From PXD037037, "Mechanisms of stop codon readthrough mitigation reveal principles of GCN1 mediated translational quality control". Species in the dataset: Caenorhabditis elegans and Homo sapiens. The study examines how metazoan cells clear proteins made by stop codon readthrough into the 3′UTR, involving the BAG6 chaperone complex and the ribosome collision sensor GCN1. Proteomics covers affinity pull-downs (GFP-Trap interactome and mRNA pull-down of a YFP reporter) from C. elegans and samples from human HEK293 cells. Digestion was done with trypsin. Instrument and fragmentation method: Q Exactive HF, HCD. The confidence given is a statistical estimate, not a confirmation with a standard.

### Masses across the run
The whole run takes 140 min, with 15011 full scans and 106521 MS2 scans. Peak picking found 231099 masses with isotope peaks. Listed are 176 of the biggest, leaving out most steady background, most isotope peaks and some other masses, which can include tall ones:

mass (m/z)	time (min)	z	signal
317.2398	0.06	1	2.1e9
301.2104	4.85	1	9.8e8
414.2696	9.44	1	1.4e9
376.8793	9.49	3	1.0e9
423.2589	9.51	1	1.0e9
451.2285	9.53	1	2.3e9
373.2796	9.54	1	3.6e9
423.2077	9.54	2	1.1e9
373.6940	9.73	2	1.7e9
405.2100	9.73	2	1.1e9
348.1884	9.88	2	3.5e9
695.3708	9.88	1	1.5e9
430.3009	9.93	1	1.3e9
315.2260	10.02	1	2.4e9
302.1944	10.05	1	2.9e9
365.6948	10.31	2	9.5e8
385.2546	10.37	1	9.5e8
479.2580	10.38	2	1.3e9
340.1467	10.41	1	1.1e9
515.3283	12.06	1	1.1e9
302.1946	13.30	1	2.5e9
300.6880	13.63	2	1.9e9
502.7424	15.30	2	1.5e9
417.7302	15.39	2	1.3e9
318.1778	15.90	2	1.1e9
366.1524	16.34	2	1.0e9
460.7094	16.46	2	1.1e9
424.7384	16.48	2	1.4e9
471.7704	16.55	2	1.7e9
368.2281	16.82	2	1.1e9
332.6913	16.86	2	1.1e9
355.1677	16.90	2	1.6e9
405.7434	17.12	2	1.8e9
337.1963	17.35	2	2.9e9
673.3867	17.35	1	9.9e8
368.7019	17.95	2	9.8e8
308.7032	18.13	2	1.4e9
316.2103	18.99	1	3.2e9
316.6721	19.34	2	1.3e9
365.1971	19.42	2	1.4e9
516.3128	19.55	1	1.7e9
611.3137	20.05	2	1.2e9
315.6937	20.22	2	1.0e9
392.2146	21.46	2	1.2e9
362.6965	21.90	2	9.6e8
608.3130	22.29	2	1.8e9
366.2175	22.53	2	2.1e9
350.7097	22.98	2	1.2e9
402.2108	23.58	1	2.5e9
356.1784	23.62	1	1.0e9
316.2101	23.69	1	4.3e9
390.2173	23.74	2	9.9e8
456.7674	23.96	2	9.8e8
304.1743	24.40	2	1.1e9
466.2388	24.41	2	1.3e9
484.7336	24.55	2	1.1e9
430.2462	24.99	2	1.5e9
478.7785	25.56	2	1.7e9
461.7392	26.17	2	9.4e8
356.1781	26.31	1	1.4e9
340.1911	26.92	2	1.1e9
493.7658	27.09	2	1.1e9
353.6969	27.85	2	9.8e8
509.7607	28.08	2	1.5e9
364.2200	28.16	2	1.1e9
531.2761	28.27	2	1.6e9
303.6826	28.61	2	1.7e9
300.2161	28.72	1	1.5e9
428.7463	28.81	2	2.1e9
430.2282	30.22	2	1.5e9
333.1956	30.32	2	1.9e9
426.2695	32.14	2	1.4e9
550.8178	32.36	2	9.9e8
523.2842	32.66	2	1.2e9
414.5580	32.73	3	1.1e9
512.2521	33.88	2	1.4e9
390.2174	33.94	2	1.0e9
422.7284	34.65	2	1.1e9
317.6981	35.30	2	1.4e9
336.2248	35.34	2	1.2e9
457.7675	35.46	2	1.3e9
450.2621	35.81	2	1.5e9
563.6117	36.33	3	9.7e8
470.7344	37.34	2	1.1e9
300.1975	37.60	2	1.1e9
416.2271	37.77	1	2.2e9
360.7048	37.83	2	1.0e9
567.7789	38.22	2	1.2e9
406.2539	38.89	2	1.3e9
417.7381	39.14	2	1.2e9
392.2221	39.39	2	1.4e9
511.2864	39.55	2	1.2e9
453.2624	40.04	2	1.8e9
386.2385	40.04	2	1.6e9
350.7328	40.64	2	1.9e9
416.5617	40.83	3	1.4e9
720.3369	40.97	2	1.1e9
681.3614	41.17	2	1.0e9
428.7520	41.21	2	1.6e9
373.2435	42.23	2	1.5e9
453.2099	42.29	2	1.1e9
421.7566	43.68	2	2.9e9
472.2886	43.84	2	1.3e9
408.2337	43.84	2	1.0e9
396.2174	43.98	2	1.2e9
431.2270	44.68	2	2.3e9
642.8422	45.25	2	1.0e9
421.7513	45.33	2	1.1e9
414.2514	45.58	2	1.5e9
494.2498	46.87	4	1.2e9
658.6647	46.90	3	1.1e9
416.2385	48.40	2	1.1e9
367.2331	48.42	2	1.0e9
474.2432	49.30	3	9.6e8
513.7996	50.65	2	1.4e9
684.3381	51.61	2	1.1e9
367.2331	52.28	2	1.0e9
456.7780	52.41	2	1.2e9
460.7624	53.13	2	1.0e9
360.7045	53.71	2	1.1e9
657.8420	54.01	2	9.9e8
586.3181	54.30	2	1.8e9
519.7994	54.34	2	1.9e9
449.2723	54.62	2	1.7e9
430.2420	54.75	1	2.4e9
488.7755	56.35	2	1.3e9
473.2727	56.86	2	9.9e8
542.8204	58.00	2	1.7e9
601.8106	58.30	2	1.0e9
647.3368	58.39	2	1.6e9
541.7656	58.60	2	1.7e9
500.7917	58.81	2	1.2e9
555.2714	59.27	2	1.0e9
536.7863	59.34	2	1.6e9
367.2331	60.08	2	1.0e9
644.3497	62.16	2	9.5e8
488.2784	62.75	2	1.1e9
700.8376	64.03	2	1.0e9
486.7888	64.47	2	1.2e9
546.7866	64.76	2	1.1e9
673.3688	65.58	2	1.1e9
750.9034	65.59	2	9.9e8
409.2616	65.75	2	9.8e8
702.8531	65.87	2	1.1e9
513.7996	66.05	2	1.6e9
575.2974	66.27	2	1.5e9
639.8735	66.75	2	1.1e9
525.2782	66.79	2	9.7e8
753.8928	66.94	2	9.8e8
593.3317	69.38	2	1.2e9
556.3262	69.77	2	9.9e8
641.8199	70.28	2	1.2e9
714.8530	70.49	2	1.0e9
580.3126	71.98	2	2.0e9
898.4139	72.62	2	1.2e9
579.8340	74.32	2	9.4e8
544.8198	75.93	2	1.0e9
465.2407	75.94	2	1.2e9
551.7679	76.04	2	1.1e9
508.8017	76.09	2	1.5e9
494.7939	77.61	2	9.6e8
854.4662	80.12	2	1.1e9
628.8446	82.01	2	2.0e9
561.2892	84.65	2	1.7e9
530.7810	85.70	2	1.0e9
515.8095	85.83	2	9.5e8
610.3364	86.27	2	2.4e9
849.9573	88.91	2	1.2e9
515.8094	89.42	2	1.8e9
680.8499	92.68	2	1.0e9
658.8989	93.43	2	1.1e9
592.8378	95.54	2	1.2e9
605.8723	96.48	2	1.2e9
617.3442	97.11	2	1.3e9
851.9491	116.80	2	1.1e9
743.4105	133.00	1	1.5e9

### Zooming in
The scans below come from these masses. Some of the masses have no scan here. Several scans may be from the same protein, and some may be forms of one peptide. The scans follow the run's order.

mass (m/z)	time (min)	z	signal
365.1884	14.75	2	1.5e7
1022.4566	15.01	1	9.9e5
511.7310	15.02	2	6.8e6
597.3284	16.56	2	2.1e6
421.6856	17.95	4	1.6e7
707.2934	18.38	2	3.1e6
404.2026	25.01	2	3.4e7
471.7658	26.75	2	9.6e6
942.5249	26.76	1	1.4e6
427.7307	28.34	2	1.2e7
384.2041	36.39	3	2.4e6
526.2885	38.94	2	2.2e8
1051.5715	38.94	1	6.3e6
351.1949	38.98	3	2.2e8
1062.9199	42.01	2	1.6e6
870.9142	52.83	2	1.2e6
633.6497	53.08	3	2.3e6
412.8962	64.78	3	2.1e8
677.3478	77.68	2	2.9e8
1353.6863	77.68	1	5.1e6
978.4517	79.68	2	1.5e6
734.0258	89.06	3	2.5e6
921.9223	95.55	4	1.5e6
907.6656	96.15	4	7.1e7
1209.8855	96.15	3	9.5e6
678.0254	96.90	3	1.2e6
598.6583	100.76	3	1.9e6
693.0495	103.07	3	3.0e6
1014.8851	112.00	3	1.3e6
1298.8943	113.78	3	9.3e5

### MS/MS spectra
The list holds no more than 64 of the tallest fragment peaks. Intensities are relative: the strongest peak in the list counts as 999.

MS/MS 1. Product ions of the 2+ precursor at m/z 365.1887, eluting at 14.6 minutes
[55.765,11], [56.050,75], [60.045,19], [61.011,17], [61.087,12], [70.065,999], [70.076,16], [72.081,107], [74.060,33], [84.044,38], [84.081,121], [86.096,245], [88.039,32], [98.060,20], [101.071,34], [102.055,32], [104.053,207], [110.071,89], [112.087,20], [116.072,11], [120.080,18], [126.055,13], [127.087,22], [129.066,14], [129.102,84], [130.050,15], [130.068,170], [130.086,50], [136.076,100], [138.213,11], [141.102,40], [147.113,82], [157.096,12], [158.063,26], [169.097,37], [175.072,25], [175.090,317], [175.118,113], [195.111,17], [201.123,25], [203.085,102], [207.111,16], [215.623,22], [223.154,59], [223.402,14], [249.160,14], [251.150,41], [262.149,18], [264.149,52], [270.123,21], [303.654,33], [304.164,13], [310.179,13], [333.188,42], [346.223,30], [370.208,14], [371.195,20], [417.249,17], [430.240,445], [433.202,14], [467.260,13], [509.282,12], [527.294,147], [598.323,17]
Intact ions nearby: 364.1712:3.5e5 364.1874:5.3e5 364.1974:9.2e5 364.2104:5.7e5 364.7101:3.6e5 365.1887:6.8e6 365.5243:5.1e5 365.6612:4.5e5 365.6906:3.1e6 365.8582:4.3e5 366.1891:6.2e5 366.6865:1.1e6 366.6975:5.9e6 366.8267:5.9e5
Fragment matches: 175.118 y1; 262.149 y2; 333.188 y3; 430.240 y4; 215.623 y4++; 527.294 y5; 264.149 y5++; 598.323 y6; 203.085 b2; 207.111 y4-NH3++; 509.282 y5-H2O; 175.090 a2; 141.102 internal-AP-CO; 169.097 internal-AP; 195.111 internal-PP; 60.045 imm. S; 70.065 imm. P; 104.053 imm. M; 112.087 imm. R-NH3
Best hit: MAPPASR
Certainty: 0.99

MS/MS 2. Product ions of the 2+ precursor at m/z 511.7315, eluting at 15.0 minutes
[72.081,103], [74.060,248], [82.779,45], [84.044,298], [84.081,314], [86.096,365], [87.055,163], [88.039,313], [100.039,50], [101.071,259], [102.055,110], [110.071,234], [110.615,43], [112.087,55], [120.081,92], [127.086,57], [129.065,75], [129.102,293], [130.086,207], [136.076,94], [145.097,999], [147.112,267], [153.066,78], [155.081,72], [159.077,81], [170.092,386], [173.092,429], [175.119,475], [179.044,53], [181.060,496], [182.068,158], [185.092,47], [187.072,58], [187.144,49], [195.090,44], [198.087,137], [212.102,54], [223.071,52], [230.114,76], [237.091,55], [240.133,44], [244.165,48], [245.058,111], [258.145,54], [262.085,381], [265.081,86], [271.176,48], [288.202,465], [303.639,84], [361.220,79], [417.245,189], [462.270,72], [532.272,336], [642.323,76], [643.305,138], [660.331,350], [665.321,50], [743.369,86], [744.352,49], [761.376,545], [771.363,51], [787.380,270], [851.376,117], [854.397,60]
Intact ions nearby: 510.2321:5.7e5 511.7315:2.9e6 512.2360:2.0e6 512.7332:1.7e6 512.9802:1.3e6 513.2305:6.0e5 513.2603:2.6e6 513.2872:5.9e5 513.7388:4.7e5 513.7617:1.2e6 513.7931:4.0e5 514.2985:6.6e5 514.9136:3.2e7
Fragment matches: 175.119 y1; 288.202 y2; 417.245 y3; 532.272 y4; 660.331 y5; 761.376 y6; 262.085 b2; 271.176 y2-NH3; 642.323 y5-H2O; 643.305 y5-NH3; 743.369 y6-H2O; 744.352 y6-NH3; 198.087 b2-CH4SO; 245.058 b2-NH3; 87.055 a1; 74.060 imm. T; 84.044 imm. E-H2O; 86.096 imm. L/I; 88.039 imm. D; 101.071 imm. Q; 102.055 imm. E; 112.087 imm. R-NH3
Best hit: NM[Oxidation]TQDELR
Certainty: 0.99

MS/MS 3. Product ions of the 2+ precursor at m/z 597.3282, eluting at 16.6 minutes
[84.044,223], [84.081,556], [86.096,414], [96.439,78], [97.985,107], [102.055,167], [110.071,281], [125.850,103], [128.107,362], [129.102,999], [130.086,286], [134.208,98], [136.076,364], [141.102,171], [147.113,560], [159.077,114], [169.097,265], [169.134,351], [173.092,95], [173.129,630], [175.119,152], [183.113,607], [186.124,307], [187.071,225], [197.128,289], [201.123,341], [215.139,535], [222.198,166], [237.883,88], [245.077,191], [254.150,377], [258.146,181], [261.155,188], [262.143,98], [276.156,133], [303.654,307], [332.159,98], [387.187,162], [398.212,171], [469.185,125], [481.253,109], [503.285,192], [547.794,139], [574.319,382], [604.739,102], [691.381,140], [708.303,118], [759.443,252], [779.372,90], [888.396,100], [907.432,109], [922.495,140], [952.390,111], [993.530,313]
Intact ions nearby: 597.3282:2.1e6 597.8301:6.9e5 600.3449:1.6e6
Fragment matches: 147.113 y1; 276.156 y2; 503.285 y4; 574.319 y5; 759.443 y6; 922.495 y7; 993.530 y8; 547.794 y9++; 201.123 b2; 691.381 b6; 129.102 y1-H2O; 130.086 y1-NH3; 258.146 y2-H2O; 387.187 y3-NH3; 183.113 b2-H2O; 254.150 b3-H2O; 173.129 a2; 84.044 imm. E-H2O; 84.081 imm. K-NH3; 102.055 imm. E; 136.076 imm. Y
Best hit: VTAYK[Carbamidomethyl]AVQEK
Certainty: 0.90

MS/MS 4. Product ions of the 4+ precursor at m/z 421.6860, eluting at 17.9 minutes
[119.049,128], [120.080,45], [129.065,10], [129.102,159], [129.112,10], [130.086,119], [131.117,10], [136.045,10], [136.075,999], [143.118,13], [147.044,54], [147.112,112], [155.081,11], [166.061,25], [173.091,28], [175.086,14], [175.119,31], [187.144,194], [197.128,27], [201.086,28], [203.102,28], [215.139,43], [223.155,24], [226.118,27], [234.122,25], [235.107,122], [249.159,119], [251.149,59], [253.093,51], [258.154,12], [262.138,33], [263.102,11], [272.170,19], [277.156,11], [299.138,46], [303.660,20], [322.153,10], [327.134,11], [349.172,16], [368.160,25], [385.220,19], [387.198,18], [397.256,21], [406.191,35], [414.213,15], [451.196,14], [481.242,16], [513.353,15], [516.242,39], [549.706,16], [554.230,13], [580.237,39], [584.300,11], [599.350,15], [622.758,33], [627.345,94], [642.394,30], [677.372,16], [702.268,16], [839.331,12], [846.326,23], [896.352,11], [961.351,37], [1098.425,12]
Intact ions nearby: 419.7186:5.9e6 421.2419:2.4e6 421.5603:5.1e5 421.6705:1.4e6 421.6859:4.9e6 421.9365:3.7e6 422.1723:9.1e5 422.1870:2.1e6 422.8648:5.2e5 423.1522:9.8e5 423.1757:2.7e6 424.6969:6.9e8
Fragment matches: 147.112 y1; 262.138 y2; 349.172 y3; 406.191 y4; 554.230 y10++; 622.758 y11++; 327.134 b2; 129.102 y1-H2O; 130.086 y1-NH3; 299.138 a2; 223.155 internal-LH-CO; 249.159 internal-YL-CO; 251.149 internal-LH; 253.093 internal-HD; 277.156 internal-YL; 414.213 internal-YLH; 129.112 imm. R; 136.075 imm. Y
Best hit: YYLHDDREGEGSDK
Certainty: 0.99

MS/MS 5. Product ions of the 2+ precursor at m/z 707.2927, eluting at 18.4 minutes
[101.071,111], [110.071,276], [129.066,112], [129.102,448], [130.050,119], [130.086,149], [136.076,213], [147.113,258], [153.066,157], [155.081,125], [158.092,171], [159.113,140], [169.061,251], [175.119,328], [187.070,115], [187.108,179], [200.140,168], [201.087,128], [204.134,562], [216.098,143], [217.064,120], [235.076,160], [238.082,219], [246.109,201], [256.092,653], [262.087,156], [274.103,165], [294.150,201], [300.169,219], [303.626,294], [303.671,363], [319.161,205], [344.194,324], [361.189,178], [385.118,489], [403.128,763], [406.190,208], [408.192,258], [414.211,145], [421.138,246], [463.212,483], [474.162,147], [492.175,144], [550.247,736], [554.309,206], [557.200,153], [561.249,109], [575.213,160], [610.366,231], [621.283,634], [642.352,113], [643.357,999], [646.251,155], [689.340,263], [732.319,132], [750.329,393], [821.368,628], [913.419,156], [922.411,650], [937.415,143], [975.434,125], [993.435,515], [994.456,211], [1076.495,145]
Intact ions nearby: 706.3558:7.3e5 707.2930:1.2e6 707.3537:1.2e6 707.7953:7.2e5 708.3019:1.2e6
Fragment matches: 147.113 y1; 204.134 y2; 319.161 y3; 406.190 y4; 463.212 y5; 550.247 y6; 621.283 y7; 750.329 y8; 821.368 y9; 922.411 y10; 130.050 b1; 187.070 b2; 274.103 b3; 421.138 b4; 492.175 b5; 129.102 y1-H2O; 130.086 y1-NH3; 187.108 y2-NH3; 732.319 y8-H2O; 975.434 y11-H2O; 169.061 b2-H2O; 256.092 b3-H2O; 403.128 b4-H2O; 474.162 b5-H2O; 575.213 b6-H2O; 646.251 b7-H2O; 246.109 a3; 201.087 internal-AE; 216.098 internal-ASG; 217.064 internal-SM[Oxidation]-H2O; 235.076 internal-SM[Oxidation]
Best hit: [Acetyl]-SGSM[Oxidation]ATAEASGSDGK
Certainty: 0.99

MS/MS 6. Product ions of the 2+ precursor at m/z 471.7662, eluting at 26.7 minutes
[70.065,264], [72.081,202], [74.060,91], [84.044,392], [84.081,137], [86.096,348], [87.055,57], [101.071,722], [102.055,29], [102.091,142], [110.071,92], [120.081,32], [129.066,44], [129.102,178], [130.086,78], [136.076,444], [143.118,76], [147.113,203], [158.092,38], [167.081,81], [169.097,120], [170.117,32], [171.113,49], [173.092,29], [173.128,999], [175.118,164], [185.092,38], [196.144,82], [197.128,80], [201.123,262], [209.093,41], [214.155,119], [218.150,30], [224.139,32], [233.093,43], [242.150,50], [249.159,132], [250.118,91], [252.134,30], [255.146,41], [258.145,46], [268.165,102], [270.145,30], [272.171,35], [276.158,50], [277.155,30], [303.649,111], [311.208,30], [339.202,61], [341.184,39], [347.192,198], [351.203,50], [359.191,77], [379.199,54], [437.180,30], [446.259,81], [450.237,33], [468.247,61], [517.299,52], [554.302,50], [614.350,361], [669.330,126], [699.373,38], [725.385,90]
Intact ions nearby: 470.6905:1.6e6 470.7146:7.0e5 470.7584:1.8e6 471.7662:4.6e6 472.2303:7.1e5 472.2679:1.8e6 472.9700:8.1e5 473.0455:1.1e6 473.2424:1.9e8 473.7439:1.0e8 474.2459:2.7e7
Fragment matches: 147.113 y1; 276.158 y2; 347.192 y3; 446.259 y4; 517.299 y5; 614.350 y6; 201.123 b2; 129.102 y1-H2O; 130.086 y1-NH3; 258.145 y2-H2O; 725.385 y7-NH3; 173.128 a2; 143.118 internal-AV-CO; 169.097 internal-PA; 171.113 internal-AV; 214.155 internal-LQ-CO; 242.150 internal-LQ; 268.165 internal-PAV; 339.202 internal-LQP; 468.247 internal-PAVAE; 70.065 imm. P; 72.081 imm. V; 84.044 imm. E-H2O; 84.081 imm. K-NH3; 86.096 imm. L/I; 101.071 imm. Q; 102.055 imm. E
Best hit: SLQPAVAEK
Certainty: 0.99

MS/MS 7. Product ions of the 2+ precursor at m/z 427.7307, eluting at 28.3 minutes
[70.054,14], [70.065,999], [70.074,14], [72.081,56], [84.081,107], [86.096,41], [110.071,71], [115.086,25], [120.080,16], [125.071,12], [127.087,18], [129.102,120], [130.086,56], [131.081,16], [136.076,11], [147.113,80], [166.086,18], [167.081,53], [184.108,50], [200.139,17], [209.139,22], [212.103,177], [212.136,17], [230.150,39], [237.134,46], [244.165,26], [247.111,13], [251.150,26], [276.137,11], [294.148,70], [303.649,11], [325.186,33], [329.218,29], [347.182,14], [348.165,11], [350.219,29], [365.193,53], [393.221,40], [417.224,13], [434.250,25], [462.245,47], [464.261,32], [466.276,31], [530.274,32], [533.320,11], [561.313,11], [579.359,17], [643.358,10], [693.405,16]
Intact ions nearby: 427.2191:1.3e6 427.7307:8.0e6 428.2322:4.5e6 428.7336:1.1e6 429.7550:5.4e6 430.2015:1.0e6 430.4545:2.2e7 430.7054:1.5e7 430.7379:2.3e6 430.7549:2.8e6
Fragment matches: 147.113 y1; 294.148 y2; 530.274 y4; 643.358 y5; 212.103 b2; 325.186 b3; 462.245 b4; 561.313 b5; 129.102 y1-H2O; 130.086 y1-NH3; 230.150 y2-CH4SO; 276.137 y2-H2O; 329.218 y3-CH4SO; 466.276 y4-CH4SO; 579.359 y5-CH4SO; 693.405 y6-CH4SO; 184.108 a2; 434.250 a4; 533.320 a5; 209.139 internal-HV-CO; 237.134 internal-HV; 247.111 internal-VM[Oxidation]; 251.150 internal-LH; 350.219 internal-LHV; 365.193 internal-NLH; 464.261 internal-NLHV; 70.065 imm. P; 72.081 imm. V; 84.081 imm. K-NH3; 86.096 imm. L/I; 110.071 imm. H
Best hit: PNLHVM[Oxidation]K
Certainty: 0.98

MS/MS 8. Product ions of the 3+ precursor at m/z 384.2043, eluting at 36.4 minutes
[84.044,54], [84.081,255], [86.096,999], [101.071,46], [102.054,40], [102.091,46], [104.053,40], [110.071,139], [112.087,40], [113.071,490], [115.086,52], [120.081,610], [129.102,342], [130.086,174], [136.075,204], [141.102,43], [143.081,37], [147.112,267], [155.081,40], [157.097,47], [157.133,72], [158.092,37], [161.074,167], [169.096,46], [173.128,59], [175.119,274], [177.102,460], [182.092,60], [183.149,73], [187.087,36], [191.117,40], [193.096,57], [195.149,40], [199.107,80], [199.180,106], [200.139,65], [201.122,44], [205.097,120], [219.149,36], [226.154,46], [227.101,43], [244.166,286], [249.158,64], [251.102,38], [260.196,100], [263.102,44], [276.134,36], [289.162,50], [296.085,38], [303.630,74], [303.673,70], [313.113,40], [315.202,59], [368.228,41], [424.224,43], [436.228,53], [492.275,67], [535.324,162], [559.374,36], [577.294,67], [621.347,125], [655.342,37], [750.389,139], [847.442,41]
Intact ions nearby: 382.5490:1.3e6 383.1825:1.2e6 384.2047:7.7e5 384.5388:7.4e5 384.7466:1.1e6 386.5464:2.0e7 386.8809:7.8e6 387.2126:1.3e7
Fragment matches: 175.119 y1; 436.228 y3; 621.347 y4; 750.389 y5; 847.442 y6; 424.224 y6++; 205.097 b2; 158.092 y1-NH3; 187.087 b2-H2O; 177.102 a2; 84.044 imm. E-H2O; 102.054 imm. E; 112.087 imm. R-NH3; 120.081 imm. F
Best hit: GFVPEK[Carbamidomethyl]NFR
Certainty: 0.75

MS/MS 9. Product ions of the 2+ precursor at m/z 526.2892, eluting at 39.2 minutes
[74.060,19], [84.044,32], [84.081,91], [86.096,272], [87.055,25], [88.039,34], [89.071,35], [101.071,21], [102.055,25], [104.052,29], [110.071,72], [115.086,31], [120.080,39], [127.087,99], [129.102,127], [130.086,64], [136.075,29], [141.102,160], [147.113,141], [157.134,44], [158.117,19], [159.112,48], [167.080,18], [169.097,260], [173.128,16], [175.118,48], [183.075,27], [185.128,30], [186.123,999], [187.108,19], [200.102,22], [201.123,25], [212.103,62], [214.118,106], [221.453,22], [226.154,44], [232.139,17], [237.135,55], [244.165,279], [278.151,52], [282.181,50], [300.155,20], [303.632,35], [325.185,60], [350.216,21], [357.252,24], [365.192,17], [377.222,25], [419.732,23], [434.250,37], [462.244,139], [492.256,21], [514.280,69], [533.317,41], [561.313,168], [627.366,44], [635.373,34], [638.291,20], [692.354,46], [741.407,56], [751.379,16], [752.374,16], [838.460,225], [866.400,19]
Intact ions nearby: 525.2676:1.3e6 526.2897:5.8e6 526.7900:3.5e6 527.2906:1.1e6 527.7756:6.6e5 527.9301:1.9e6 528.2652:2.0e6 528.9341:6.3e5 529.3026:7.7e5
Fragment matches: 147.113 y1; 278.151 y2; 377.222 y3; 514.280 y4; 627.366 y5; 741.407 y6; 838.460 y7; 419.732 y7++; 214.118 b2; 129.102 y1-H2O; 130.086 y1-NH3; 87.055 a1; 186.123 a2; 212.103 internal-PN; 237.135 internal-HV; 325.185 internal-PNL; 350.216 internal-LHV; 365.192 internal-NLH; 462.244 internal-PNLH; 561.313 internal-PNLHV; 692.354 internal-PNLHVM; 84.081 imm. K-NH3; 86.096 imm. L/I; 104.052 imm. M; 110.071 imm. H
Best hit: NVPNLHVMK
Certainty: 0.99

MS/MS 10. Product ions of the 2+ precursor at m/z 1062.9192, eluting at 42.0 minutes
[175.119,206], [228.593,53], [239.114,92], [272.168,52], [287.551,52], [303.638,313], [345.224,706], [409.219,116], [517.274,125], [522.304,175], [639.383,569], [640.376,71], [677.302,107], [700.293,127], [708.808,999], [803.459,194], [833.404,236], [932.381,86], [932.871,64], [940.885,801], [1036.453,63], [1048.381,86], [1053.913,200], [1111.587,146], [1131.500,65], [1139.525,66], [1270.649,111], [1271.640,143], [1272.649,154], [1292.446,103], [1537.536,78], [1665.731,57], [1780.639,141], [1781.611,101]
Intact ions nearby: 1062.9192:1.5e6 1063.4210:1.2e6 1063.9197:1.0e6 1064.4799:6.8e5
Fragment matches: 175.119 y1; 345.224 y3; 517.274 y5; 833.404 y7; 708.808 y12++; 940.885 y16++; 1048.381 b9; 1292.446 b11; 1780.639 b15; 700.293 y12-NH3++; 932.381 y16-NH3++; 1053.913 p-H2O++
Best hit: [Carbamyl]-SNGYEDHMAEDC[Carbamidomethyl]RGDIGR
Certainty: 0.30

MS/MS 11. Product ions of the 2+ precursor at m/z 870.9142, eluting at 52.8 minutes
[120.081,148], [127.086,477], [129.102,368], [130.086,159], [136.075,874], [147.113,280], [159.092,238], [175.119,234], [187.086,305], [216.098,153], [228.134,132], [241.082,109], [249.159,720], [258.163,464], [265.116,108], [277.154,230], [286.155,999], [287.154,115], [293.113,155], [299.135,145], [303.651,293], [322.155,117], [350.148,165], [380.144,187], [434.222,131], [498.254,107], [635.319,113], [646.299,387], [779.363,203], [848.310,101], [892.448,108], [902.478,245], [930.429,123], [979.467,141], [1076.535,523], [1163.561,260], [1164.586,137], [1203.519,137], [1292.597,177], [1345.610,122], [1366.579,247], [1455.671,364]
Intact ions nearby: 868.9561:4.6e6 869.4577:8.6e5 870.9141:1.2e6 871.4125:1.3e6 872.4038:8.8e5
Fragment matches: 147.113 y1; 498.254 y4; 635.319 y5; 779.363 y7; 892.448 y8; 979.467 y9; 1076.535 y10; 1163.561 y11; 1292.597 y12; 1455.671 y13; 286.155 b2; 129.102 y1-H2O; 130.086 y1-NH3; 258.163 a2; 265.116 internal-TY; 293.113 internal-YE; 322.155 internal-WY-CO; 350.148 internal-WY; 380.144 internal-YES; 136.075 imm. Y; 159.092 imm. W
Best hit: VWYESPSLGSHSTYK
Certainty: 0.99

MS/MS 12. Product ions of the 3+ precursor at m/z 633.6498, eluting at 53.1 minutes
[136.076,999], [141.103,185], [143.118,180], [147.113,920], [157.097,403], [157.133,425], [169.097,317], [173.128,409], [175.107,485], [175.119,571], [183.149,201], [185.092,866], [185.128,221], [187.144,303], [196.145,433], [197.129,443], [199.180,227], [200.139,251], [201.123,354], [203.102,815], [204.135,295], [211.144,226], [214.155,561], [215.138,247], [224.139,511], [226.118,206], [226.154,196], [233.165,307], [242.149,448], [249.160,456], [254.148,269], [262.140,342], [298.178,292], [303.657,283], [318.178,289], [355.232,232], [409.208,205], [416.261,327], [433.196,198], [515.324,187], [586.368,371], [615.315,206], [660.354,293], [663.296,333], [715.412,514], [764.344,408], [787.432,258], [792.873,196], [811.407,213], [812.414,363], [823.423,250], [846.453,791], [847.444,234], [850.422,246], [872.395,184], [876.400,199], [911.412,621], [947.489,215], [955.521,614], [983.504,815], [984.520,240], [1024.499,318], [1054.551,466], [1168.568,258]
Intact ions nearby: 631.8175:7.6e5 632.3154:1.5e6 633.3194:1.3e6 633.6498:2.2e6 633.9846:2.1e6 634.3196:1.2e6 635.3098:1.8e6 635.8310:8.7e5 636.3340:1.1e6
Fragment matches: 175.119 y1; 416.261 y3; 515.324 y4; 586.368 y5; 715.412 y6; 846.453 y7; 983.504 y8; 1054.551 y9; 1168.568 y10; 203.102 b2; 185.092 b2-H2O; 298.178 b3-H2O; 175.107 a2
Best hit: TTLSAEQNAHMEAVLQR
Certainty: 0.99
Probably co-isolated: QLIFTTEDNGK [z=2] - 147.113 y1; 204.135 y2; 242.149 b2; 318.178 y3; 355.232 b3; 663.296 y6; 764.344 y7; 911.412 y8; 1024.499 y9

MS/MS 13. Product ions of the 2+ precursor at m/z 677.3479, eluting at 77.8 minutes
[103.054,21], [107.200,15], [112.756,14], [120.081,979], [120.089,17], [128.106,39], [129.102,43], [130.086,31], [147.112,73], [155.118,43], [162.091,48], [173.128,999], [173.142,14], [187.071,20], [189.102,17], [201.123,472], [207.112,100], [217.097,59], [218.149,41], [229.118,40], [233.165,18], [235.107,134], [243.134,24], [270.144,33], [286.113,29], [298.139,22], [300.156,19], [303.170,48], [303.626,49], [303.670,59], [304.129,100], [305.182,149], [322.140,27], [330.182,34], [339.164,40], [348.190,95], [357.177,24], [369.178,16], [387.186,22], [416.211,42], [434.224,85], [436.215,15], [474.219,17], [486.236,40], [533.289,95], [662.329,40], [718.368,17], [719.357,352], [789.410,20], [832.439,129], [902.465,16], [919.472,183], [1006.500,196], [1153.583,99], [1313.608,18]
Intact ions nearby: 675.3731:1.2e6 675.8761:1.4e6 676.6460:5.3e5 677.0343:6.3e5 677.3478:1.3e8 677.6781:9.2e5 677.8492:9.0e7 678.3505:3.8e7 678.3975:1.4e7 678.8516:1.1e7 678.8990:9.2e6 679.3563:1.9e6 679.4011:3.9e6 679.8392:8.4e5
Fragment matches: 147.112 y1; 218.149 y2; 305.182 y3; 434.224 y4; 533.289 y5; 662.329 y6; 719.357 y7; 832.439 y8; 919.472 y9; 1006.500 y10; 1153.583 y11; 201.123 b2; 348.190 b3; 129.102 y1-H2O; 130.086 y1-NH3; 416.211 y4-H2O; 330.182 b3-H2O; 902.465 b9-H2O; 173.128 a2; 187.071 internal-GE; 207.112 internal-FS-CO; 217.097 internal-FS-H2O; 229.118 internal-EV; 235.107 internal-FS; 300.156 internal-IGE; 304.129 internal-FSS-H2O; 322.140 internal-FSS; 387.186 internal-SIGE; 120.081 imm. F
Best hit: SLFSSIGEVESAK
Certainty: 0.99

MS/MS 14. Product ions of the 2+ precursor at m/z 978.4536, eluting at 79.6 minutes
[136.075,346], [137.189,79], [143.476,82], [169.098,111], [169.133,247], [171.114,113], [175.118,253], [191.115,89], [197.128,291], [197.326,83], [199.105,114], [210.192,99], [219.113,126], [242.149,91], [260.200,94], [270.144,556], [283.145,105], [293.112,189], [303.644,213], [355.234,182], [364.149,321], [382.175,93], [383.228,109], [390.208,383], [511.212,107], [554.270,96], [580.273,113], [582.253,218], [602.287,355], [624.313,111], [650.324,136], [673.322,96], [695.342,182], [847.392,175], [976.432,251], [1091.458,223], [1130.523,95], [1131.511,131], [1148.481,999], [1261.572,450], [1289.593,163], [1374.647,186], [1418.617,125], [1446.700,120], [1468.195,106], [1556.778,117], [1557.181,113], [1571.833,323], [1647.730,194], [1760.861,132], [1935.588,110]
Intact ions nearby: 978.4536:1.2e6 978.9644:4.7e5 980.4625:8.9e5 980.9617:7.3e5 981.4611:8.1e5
Fragment matches: 175.118 y1; 390.208 y3; 602.287 y5; 673.322 y6; 847.392 y8; 976.432 y9; 1091.458 y10; 1148.481 y11; 1261.572 y12; 1374.647 y13; 219.113 b2; 382.175 b3; 511.212 b4; 582.253 b5; 695.342 b6; 191.115 a2; 169.098 internal-AP; 171.114 internal-IG; 293.112 internal-YE; 355.234 internal-ALIG; 364.149 internal-YEA; 136.075 imm. Y
Best hit: AFYEALIGDESSAPDSQR
Certainty: 0.99

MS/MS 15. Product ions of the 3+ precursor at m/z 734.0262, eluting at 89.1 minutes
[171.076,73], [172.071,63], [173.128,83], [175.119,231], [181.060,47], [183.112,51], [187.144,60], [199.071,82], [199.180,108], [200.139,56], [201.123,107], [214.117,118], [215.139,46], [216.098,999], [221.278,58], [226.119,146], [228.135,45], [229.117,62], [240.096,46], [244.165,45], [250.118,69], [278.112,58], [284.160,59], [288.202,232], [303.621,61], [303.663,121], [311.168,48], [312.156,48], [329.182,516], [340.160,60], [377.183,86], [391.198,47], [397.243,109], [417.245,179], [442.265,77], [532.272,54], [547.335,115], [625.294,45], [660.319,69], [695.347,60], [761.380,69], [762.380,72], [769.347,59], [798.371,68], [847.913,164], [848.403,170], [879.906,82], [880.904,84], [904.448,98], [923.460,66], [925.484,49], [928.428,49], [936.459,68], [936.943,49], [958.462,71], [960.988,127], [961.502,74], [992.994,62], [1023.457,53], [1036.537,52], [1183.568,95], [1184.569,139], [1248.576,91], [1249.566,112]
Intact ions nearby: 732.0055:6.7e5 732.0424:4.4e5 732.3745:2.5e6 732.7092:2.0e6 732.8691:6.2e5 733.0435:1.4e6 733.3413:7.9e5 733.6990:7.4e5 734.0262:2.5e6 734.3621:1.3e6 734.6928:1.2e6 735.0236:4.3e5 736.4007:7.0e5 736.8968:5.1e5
Fragment matches: -
Best hit: no peptide assigned

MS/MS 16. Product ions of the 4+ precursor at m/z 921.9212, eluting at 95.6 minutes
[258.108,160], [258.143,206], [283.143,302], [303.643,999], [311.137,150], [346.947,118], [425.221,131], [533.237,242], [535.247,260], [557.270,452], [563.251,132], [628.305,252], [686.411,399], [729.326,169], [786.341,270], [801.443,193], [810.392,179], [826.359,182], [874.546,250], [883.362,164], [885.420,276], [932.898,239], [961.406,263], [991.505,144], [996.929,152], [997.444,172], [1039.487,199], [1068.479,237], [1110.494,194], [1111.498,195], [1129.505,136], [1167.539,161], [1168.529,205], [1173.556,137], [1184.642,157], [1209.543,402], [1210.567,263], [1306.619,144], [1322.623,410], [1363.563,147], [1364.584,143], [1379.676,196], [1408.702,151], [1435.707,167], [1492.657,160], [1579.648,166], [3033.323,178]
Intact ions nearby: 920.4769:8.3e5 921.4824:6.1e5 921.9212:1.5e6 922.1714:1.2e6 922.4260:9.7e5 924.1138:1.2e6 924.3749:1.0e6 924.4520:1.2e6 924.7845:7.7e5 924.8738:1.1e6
Fragment matches: 535.247 y5; 729.326 y6; 786.341 y7; 885.420 y8; 1129.505 y10; 1363.563 y12; 1492.657 y13; 1579.648 y14; 883.362 y16++; 932.898 y17++; 961.406 y18++; 996.929 y19++; 1110.494 b10; 1209.543 b11; 1322.623 b12; 1435.707 b13; 1111.498 y10-H2O
Best hit: FLNEHPGGEEVLLEQAGVDASESFEDVGH[Carbamidomethyl]SSDAR
Certainty: 0.40

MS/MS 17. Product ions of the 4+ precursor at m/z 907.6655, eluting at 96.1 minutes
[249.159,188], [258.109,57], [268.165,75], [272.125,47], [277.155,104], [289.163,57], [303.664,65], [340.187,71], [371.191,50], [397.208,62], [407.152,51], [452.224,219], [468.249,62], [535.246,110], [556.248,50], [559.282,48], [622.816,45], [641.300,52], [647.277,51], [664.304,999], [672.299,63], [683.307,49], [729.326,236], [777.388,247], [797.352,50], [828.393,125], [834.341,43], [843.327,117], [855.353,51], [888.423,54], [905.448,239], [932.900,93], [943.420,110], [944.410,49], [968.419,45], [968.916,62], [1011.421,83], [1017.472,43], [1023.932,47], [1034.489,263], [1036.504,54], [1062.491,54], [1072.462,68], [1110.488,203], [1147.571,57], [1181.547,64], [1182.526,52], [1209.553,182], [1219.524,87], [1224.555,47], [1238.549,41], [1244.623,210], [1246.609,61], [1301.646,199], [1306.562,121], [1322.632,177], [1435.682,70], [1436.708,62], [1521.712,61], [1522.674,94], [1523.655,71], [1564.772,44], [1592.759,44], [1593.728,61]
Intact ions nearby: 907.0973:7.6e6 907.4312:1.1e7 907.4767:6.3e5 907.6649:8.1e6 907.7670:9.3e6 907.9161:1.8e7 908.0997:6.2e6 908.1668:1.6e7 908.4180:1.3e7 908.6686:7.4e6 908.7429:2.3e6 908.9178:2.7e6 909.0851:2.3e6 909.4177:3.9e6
Fragment matches: 535.246 y5; 672.299 y6; 729.326 y7; 828.393 y8; 943.420 y9; 1072.462 y10; 1219.524 y11; 1306.562 y12; 932.900 y18++; 968.419 y19++; 641.300 b5; 1110.488 b10; 1209.553 b11; 1322.632 b12; 1564.772 b14; 1023.932 y20-NH3++; 272.125 internal-GVD; 371.191 internal-LEQ; 968.916 y19++ M+1
Best hit: FLNEHPGGEEVLLEQAGVDASESFEDVGHSSDAR
Certainty: 0.90

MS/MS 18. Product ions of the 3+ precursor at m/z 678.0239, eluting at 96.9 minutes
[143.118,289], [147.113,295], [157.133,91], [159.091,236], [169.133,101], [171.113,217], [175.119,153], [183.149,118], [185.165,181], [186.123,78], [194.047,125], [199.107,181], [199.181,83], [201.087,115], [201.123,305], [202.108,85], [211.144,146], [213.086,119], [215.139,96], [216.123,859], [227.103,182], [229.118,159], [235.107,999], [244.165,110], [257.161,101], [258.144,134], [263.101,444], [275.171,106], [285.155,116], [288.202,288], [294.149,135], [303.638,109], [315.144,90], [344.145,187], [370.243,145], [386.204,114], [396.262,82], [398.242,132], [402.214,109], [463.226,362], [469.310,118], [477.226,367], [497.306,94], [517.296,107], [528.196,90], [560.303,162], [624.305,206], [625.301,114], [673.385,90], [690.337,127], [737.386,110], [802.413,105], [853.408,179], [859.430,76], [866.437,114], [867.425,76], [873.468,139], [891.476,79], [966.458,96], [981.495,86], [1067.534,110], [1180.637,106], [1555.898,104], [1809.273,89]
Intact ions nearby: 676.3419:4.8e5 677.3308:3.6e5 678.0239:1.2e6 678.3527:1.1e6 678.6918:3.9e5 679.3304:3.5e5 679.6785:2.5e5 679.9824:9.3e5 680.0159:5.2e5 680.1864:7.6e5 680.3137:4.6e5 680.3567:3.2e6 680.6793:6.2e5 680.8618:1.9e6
Fragment matches: 147.113 y1; 294.149 y2; 624.305 y5; 737.386 y6; 866.437 y7; 171.113 b2; 285.155 b4; 398.242 b5; 497.306 b6; 560.303 y5-CH4SO; 673.385 y6-CH4SO; 873.468 y8-CH4SO; 143.118 a2; 257.161 a4; 370.243 a5; 469.310 a6; 159.091 imm. W
Best hit: GLGGLVWQGQVAELTTQM[Oxidation]K
Certainty: 0.99

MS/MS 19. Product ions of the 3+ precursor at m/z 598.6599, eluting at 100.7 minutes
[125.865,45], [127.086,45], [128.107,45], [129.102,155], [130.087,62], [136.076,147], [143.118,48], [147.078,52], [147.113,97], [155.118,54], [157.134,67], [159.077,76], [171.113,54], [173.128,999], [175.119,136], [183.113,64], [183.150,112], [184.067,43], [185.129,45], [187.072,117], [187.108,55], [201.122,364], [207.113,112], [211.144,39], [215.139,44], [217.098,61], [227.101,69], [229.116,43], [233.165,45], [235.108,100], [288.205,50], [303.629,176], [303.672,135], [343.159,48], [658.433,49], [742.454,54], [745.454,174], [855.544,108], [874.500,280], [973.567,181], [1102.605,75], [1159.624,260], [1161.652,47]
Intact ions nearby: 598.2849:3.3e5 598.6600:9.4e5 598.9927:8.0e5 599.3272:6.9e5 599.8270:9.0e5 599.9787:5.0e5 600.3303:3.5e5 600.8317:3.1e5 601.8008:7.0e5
Against scan 13, the neutral mass is about 440.28 Da heavier. The peaks in common include scan 13's b2. Shifted by that mass: that scan's y2 to 658.433 (y5 here), y3 to 745.454 (y6 here), y4 to 874.500 (y7 here), y5 to 973.567 (y8 here), y6 to 1102.605 (y9 here).
Fragment matches: 175.119 y1; 288.205 y2; 658.433 y5; 745.454 y6; 874.500 y7; 973.567 y8; 1102.605 y9; 1159.624 y10; 201.122 b2; 183.113 b2-H2O; 173.128 a2; 143.118 internal-IG-CO; 159.077 internal-SA; 171.113 internal-IG; 187.072 internal-GE; 207.113 internal-FS-CO; 217.098 internal-FS-H2O; 229.116 internal-EV; 235.108 internal-FS
Best hit: SLFSSIGEVESAK[Carboxymethyl]LIR
Certainty: 0.70

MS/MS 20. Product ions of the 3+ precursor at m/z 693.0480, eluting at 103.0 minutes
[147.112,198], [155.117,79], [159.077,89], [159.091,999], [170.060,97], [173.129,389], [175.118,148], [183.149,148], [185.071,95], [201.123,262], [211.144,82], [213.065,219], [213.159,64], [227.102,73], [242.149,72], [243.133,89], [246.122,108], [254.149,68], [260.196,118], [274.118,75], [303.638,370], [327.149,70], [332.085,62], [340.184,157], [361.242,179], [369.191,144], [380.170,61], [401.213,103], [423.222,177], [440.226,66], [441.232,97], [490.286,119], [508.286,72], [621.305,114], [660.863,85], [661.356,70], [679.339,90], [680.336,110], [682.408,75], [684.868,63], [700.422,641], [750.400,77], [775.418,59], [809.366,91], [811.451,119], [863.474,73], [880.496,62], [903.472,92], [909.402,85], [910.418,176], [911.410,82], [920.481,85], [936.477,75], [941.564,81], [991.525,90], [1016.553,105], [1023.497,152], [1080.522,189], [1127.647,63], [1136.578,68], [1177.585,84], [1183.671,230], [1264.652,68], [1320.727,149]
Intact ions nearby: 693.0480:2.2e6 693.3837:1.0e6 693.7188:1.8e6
Fragment matches: 147.112 y1; 260.196 y2; 361.242 y3; 490.286 y4; 700.422 y6; 941.564 y8; 1183.671 y12; 1320.727 y13; 660.863 y13++; 201.123 b2; 1136.578 b12; 682.408 y6-H2O; 811.451 y7-NH3; 369.191 b3-H2O; 440.226 b4-H2O; 173.129 a2; 159.077 internal-AS; 183.149 internal-PI-CO; 211.144 internal-PI; 213.159 internal-LV; 242.149 internal-LQ; 243.133 internal-IE; 246.122 internal-SW-CO; 274.118 internal-SW; 340.184 internal-PIE; 441.232 internal-PIET; 159.091 imm. W
Best hit: LSWASLVHGGGALQPIETLK
Certainty: 0.90

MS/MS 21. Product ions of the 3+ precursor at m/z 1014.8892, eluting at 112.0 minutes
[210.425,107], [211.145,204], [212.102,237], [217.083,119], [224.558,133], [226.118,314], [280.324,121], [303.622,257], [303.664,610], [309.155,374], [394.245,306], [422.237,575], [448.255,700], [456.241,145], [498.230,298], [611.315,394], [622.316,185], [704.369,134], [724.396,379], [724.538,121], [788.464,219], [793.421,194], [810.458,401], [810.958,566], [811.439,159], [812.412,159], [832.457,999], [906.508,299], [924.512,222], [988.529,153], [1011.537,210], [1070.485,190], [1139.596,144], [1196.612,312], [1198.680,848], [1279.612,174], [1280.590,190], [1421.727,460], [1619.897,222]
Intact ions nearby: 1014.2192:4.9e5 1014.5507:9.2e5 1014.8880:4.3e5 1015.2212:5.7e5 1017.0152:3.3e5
Fragment matches: 448.255 y4; 622.316 y6; 832.457 y8; 988.529 y10; 1198.680 y12; 1619.897 y16; 810.458 y16++; 498.230 b5; 611.315 b6; 724.396 b7; 811.439 b8; 924.512 b9; 1011.537 b10; 1139.596 b11; 1196.612 b12; 1421.727 b14; 793.421 b8-H2O; 906.508 b9-H2O; 211.145 internal-LP; 212.102 internal-PN; 226.118 internal-PQ; 309.155 internal-PPN; 422.237 internal-PPNL; 810.958 y16++ M+1
Best hit: TSTAHLLSLSQGPQPPNLPLGVPISSPGFK as its M+2 isotope
Certainty: 0.90

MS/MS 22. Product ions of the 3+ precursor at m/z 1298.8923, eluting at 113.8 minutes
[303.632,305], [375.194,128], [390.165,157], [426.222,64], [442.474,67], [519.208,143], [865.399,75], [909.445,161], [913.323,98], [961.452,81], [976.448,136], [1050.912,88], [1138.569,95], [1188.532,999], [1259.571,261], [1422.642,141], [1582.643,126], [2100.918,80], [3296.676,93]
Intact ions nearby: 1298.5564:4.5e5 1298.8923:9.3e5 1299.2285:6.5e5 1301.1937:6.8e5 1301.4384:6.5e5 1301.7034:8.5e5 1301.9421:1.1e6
Fragment matches: 375.194 y3; 976.448 y8; 1188.532 y10; 1259.571 y11; 1422.642 y12; 1582.643 y13; 865.399 b8; 390.165 internal-PEY; 519.208 internal-PEYE
Best hit: SYLSGEEVEDDLDLVGAPEYEC[Carbamidomethyl]YAPDTEELEAER as its M+2 isotope
Certainty: 0.60

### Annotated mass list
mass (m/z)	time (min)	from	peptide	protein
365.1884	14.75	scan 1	MAPPASR	CHCHD2 (or a close relative)
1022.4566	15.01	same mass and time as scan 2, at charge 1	NM[Oxidation]TQDELR	ELAVL1
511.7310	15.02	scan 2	NM[Oxidation]TQDELR	ELAVL1
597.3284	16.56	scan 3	VTAYK[Carbamidomethyl]AVQEK	THRAP3
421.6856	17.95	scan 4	YYLHDDREGEGSDK	THRAP3
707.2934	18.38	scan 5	[Acetyl]-SGSM[Oxidation]ATAEASGSDGK	CYB5B
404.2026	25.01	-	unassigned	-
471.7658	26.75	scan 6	SLQPAVAEK	NUP214
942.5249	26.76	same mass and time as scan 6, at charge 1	SLQPAVAEK	NUP214
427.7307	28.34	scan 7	PNLHVM[Oxidation]K	RPS10 (or a close relative)
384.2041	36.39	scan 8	GFVPEK[Carbamidomethyl]NFR (uncertain)	THRAP3, if the peptide is right
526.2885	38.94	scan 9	NVPNLHVMK	RPS10 (or a close relative)
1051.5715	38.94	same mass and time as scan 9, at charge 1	NVPNLHVMK	RPS10 (or a close relative)
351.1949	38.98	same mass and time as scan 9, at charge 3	NVPNLHVMK	RPS10 (or a close relative)
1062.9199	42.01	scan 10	[Carbamyl]-SNGYEDHMAEDC[Carbamidomethyl]RGDIGR (only a guess)	ELAVL1, if the peptide is right
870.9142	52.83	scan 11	VWYESPSLGSHSTYK	RBFA
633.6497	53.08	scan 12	TTLSAEQNAHMEAVLQR	RBFA
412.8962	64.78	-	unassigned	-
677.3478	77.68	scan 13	SLFSSIGEVESAK	ELAVL1
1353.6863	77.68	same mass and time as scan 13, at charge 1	SLFSSIGEVESAK	ELAVL1
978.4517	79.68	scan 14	AFYEALIGDESSAPDSQR	GPANK1
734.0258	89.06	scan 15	unassigned	-
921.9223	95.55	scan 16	FLNEHPGGEEVLLEQAGVDASESFEDVGH[Carbamidomethyl]SSDAR (only a guess)	CYB5B, if the peptide is right
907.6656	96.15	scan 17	FLNEHPGGEEVLLEQAGVDASESFEDVGHSSDAR	CYB5B
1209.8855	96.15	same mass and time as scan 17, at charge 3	FLNEHPGGEEVLLEQAGVDASESFEDVGHSSDAR	CYB5B
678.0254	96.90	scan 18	GLGGLVWQGQVAELTTQM[Oxidation]K	RBFA
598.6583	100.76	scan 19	SLFSSIGEVESAK[Carboxymethyl]LIR (uncertain)	ELAVL1, if the peptide is right
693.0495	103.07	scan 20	LSWASLVHGGGALQPIETLK	KIAA1328
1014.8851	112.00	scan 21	TSTAHLLSLSQGPQPPNLPLGVPISSPGFK as its M+2 isotope	GPANK1
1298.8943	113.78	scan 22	SYLSGEEVEDDLDLVGAPEYEC[Carbamidomethyl]YAPDTEELEAER as its M+2 isotope (uncertain)	RBFA, if the peptide is right

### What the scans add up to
- Scans 2 and 13: 2 peptides of ELAV-like protein 1 (ELAVL1, Q15717, Homo sapiens). These scans cover residues 30-50 of its 326 residues. Scans 10 and 19 may belong here too.
- Scans 3 and 4: 2 peptides of Thyroid hormone receptor-associated protein 3 (THRAP3, Q9Y2W1, Homo sapiens). These scans cover residues 523-532 and 880-893 of its 955 residues. Scan 8 may belong here too.
- Scans 5 and 17: 2 peptides of Cytochrome b5 type B (CYB5B, O43169, Homo sapiens). These scans cover residues 2-16 and 55-88 of its 150 residues. Scan 16 may belong here too.
- Scans 7 and 9: 2 peptides of Small ribosomal subunit protein eS10 (RPS10, P46783, Homo sapiens). These scans cover residues 39-47 of its 165 residues. Each could also come from a close relative.
- Scans 11, 12 and 18: 3 peptides of Putative ribosome-binding factor A, mitochondrial (RBFA, Q8N0V3, Homo sapiens). These scans cover residues 56-70, 142-158 and 258-276 of its 343 residues. Scan 22 may belong here too.
- Scans 14 and 21: 2 peptides of G patch domain and ankyrin repeat-containing protein 1 (GPANK1, O95872, Homo sapiens). These scans cover residues 42-59 and 232-261 of its 356 residues.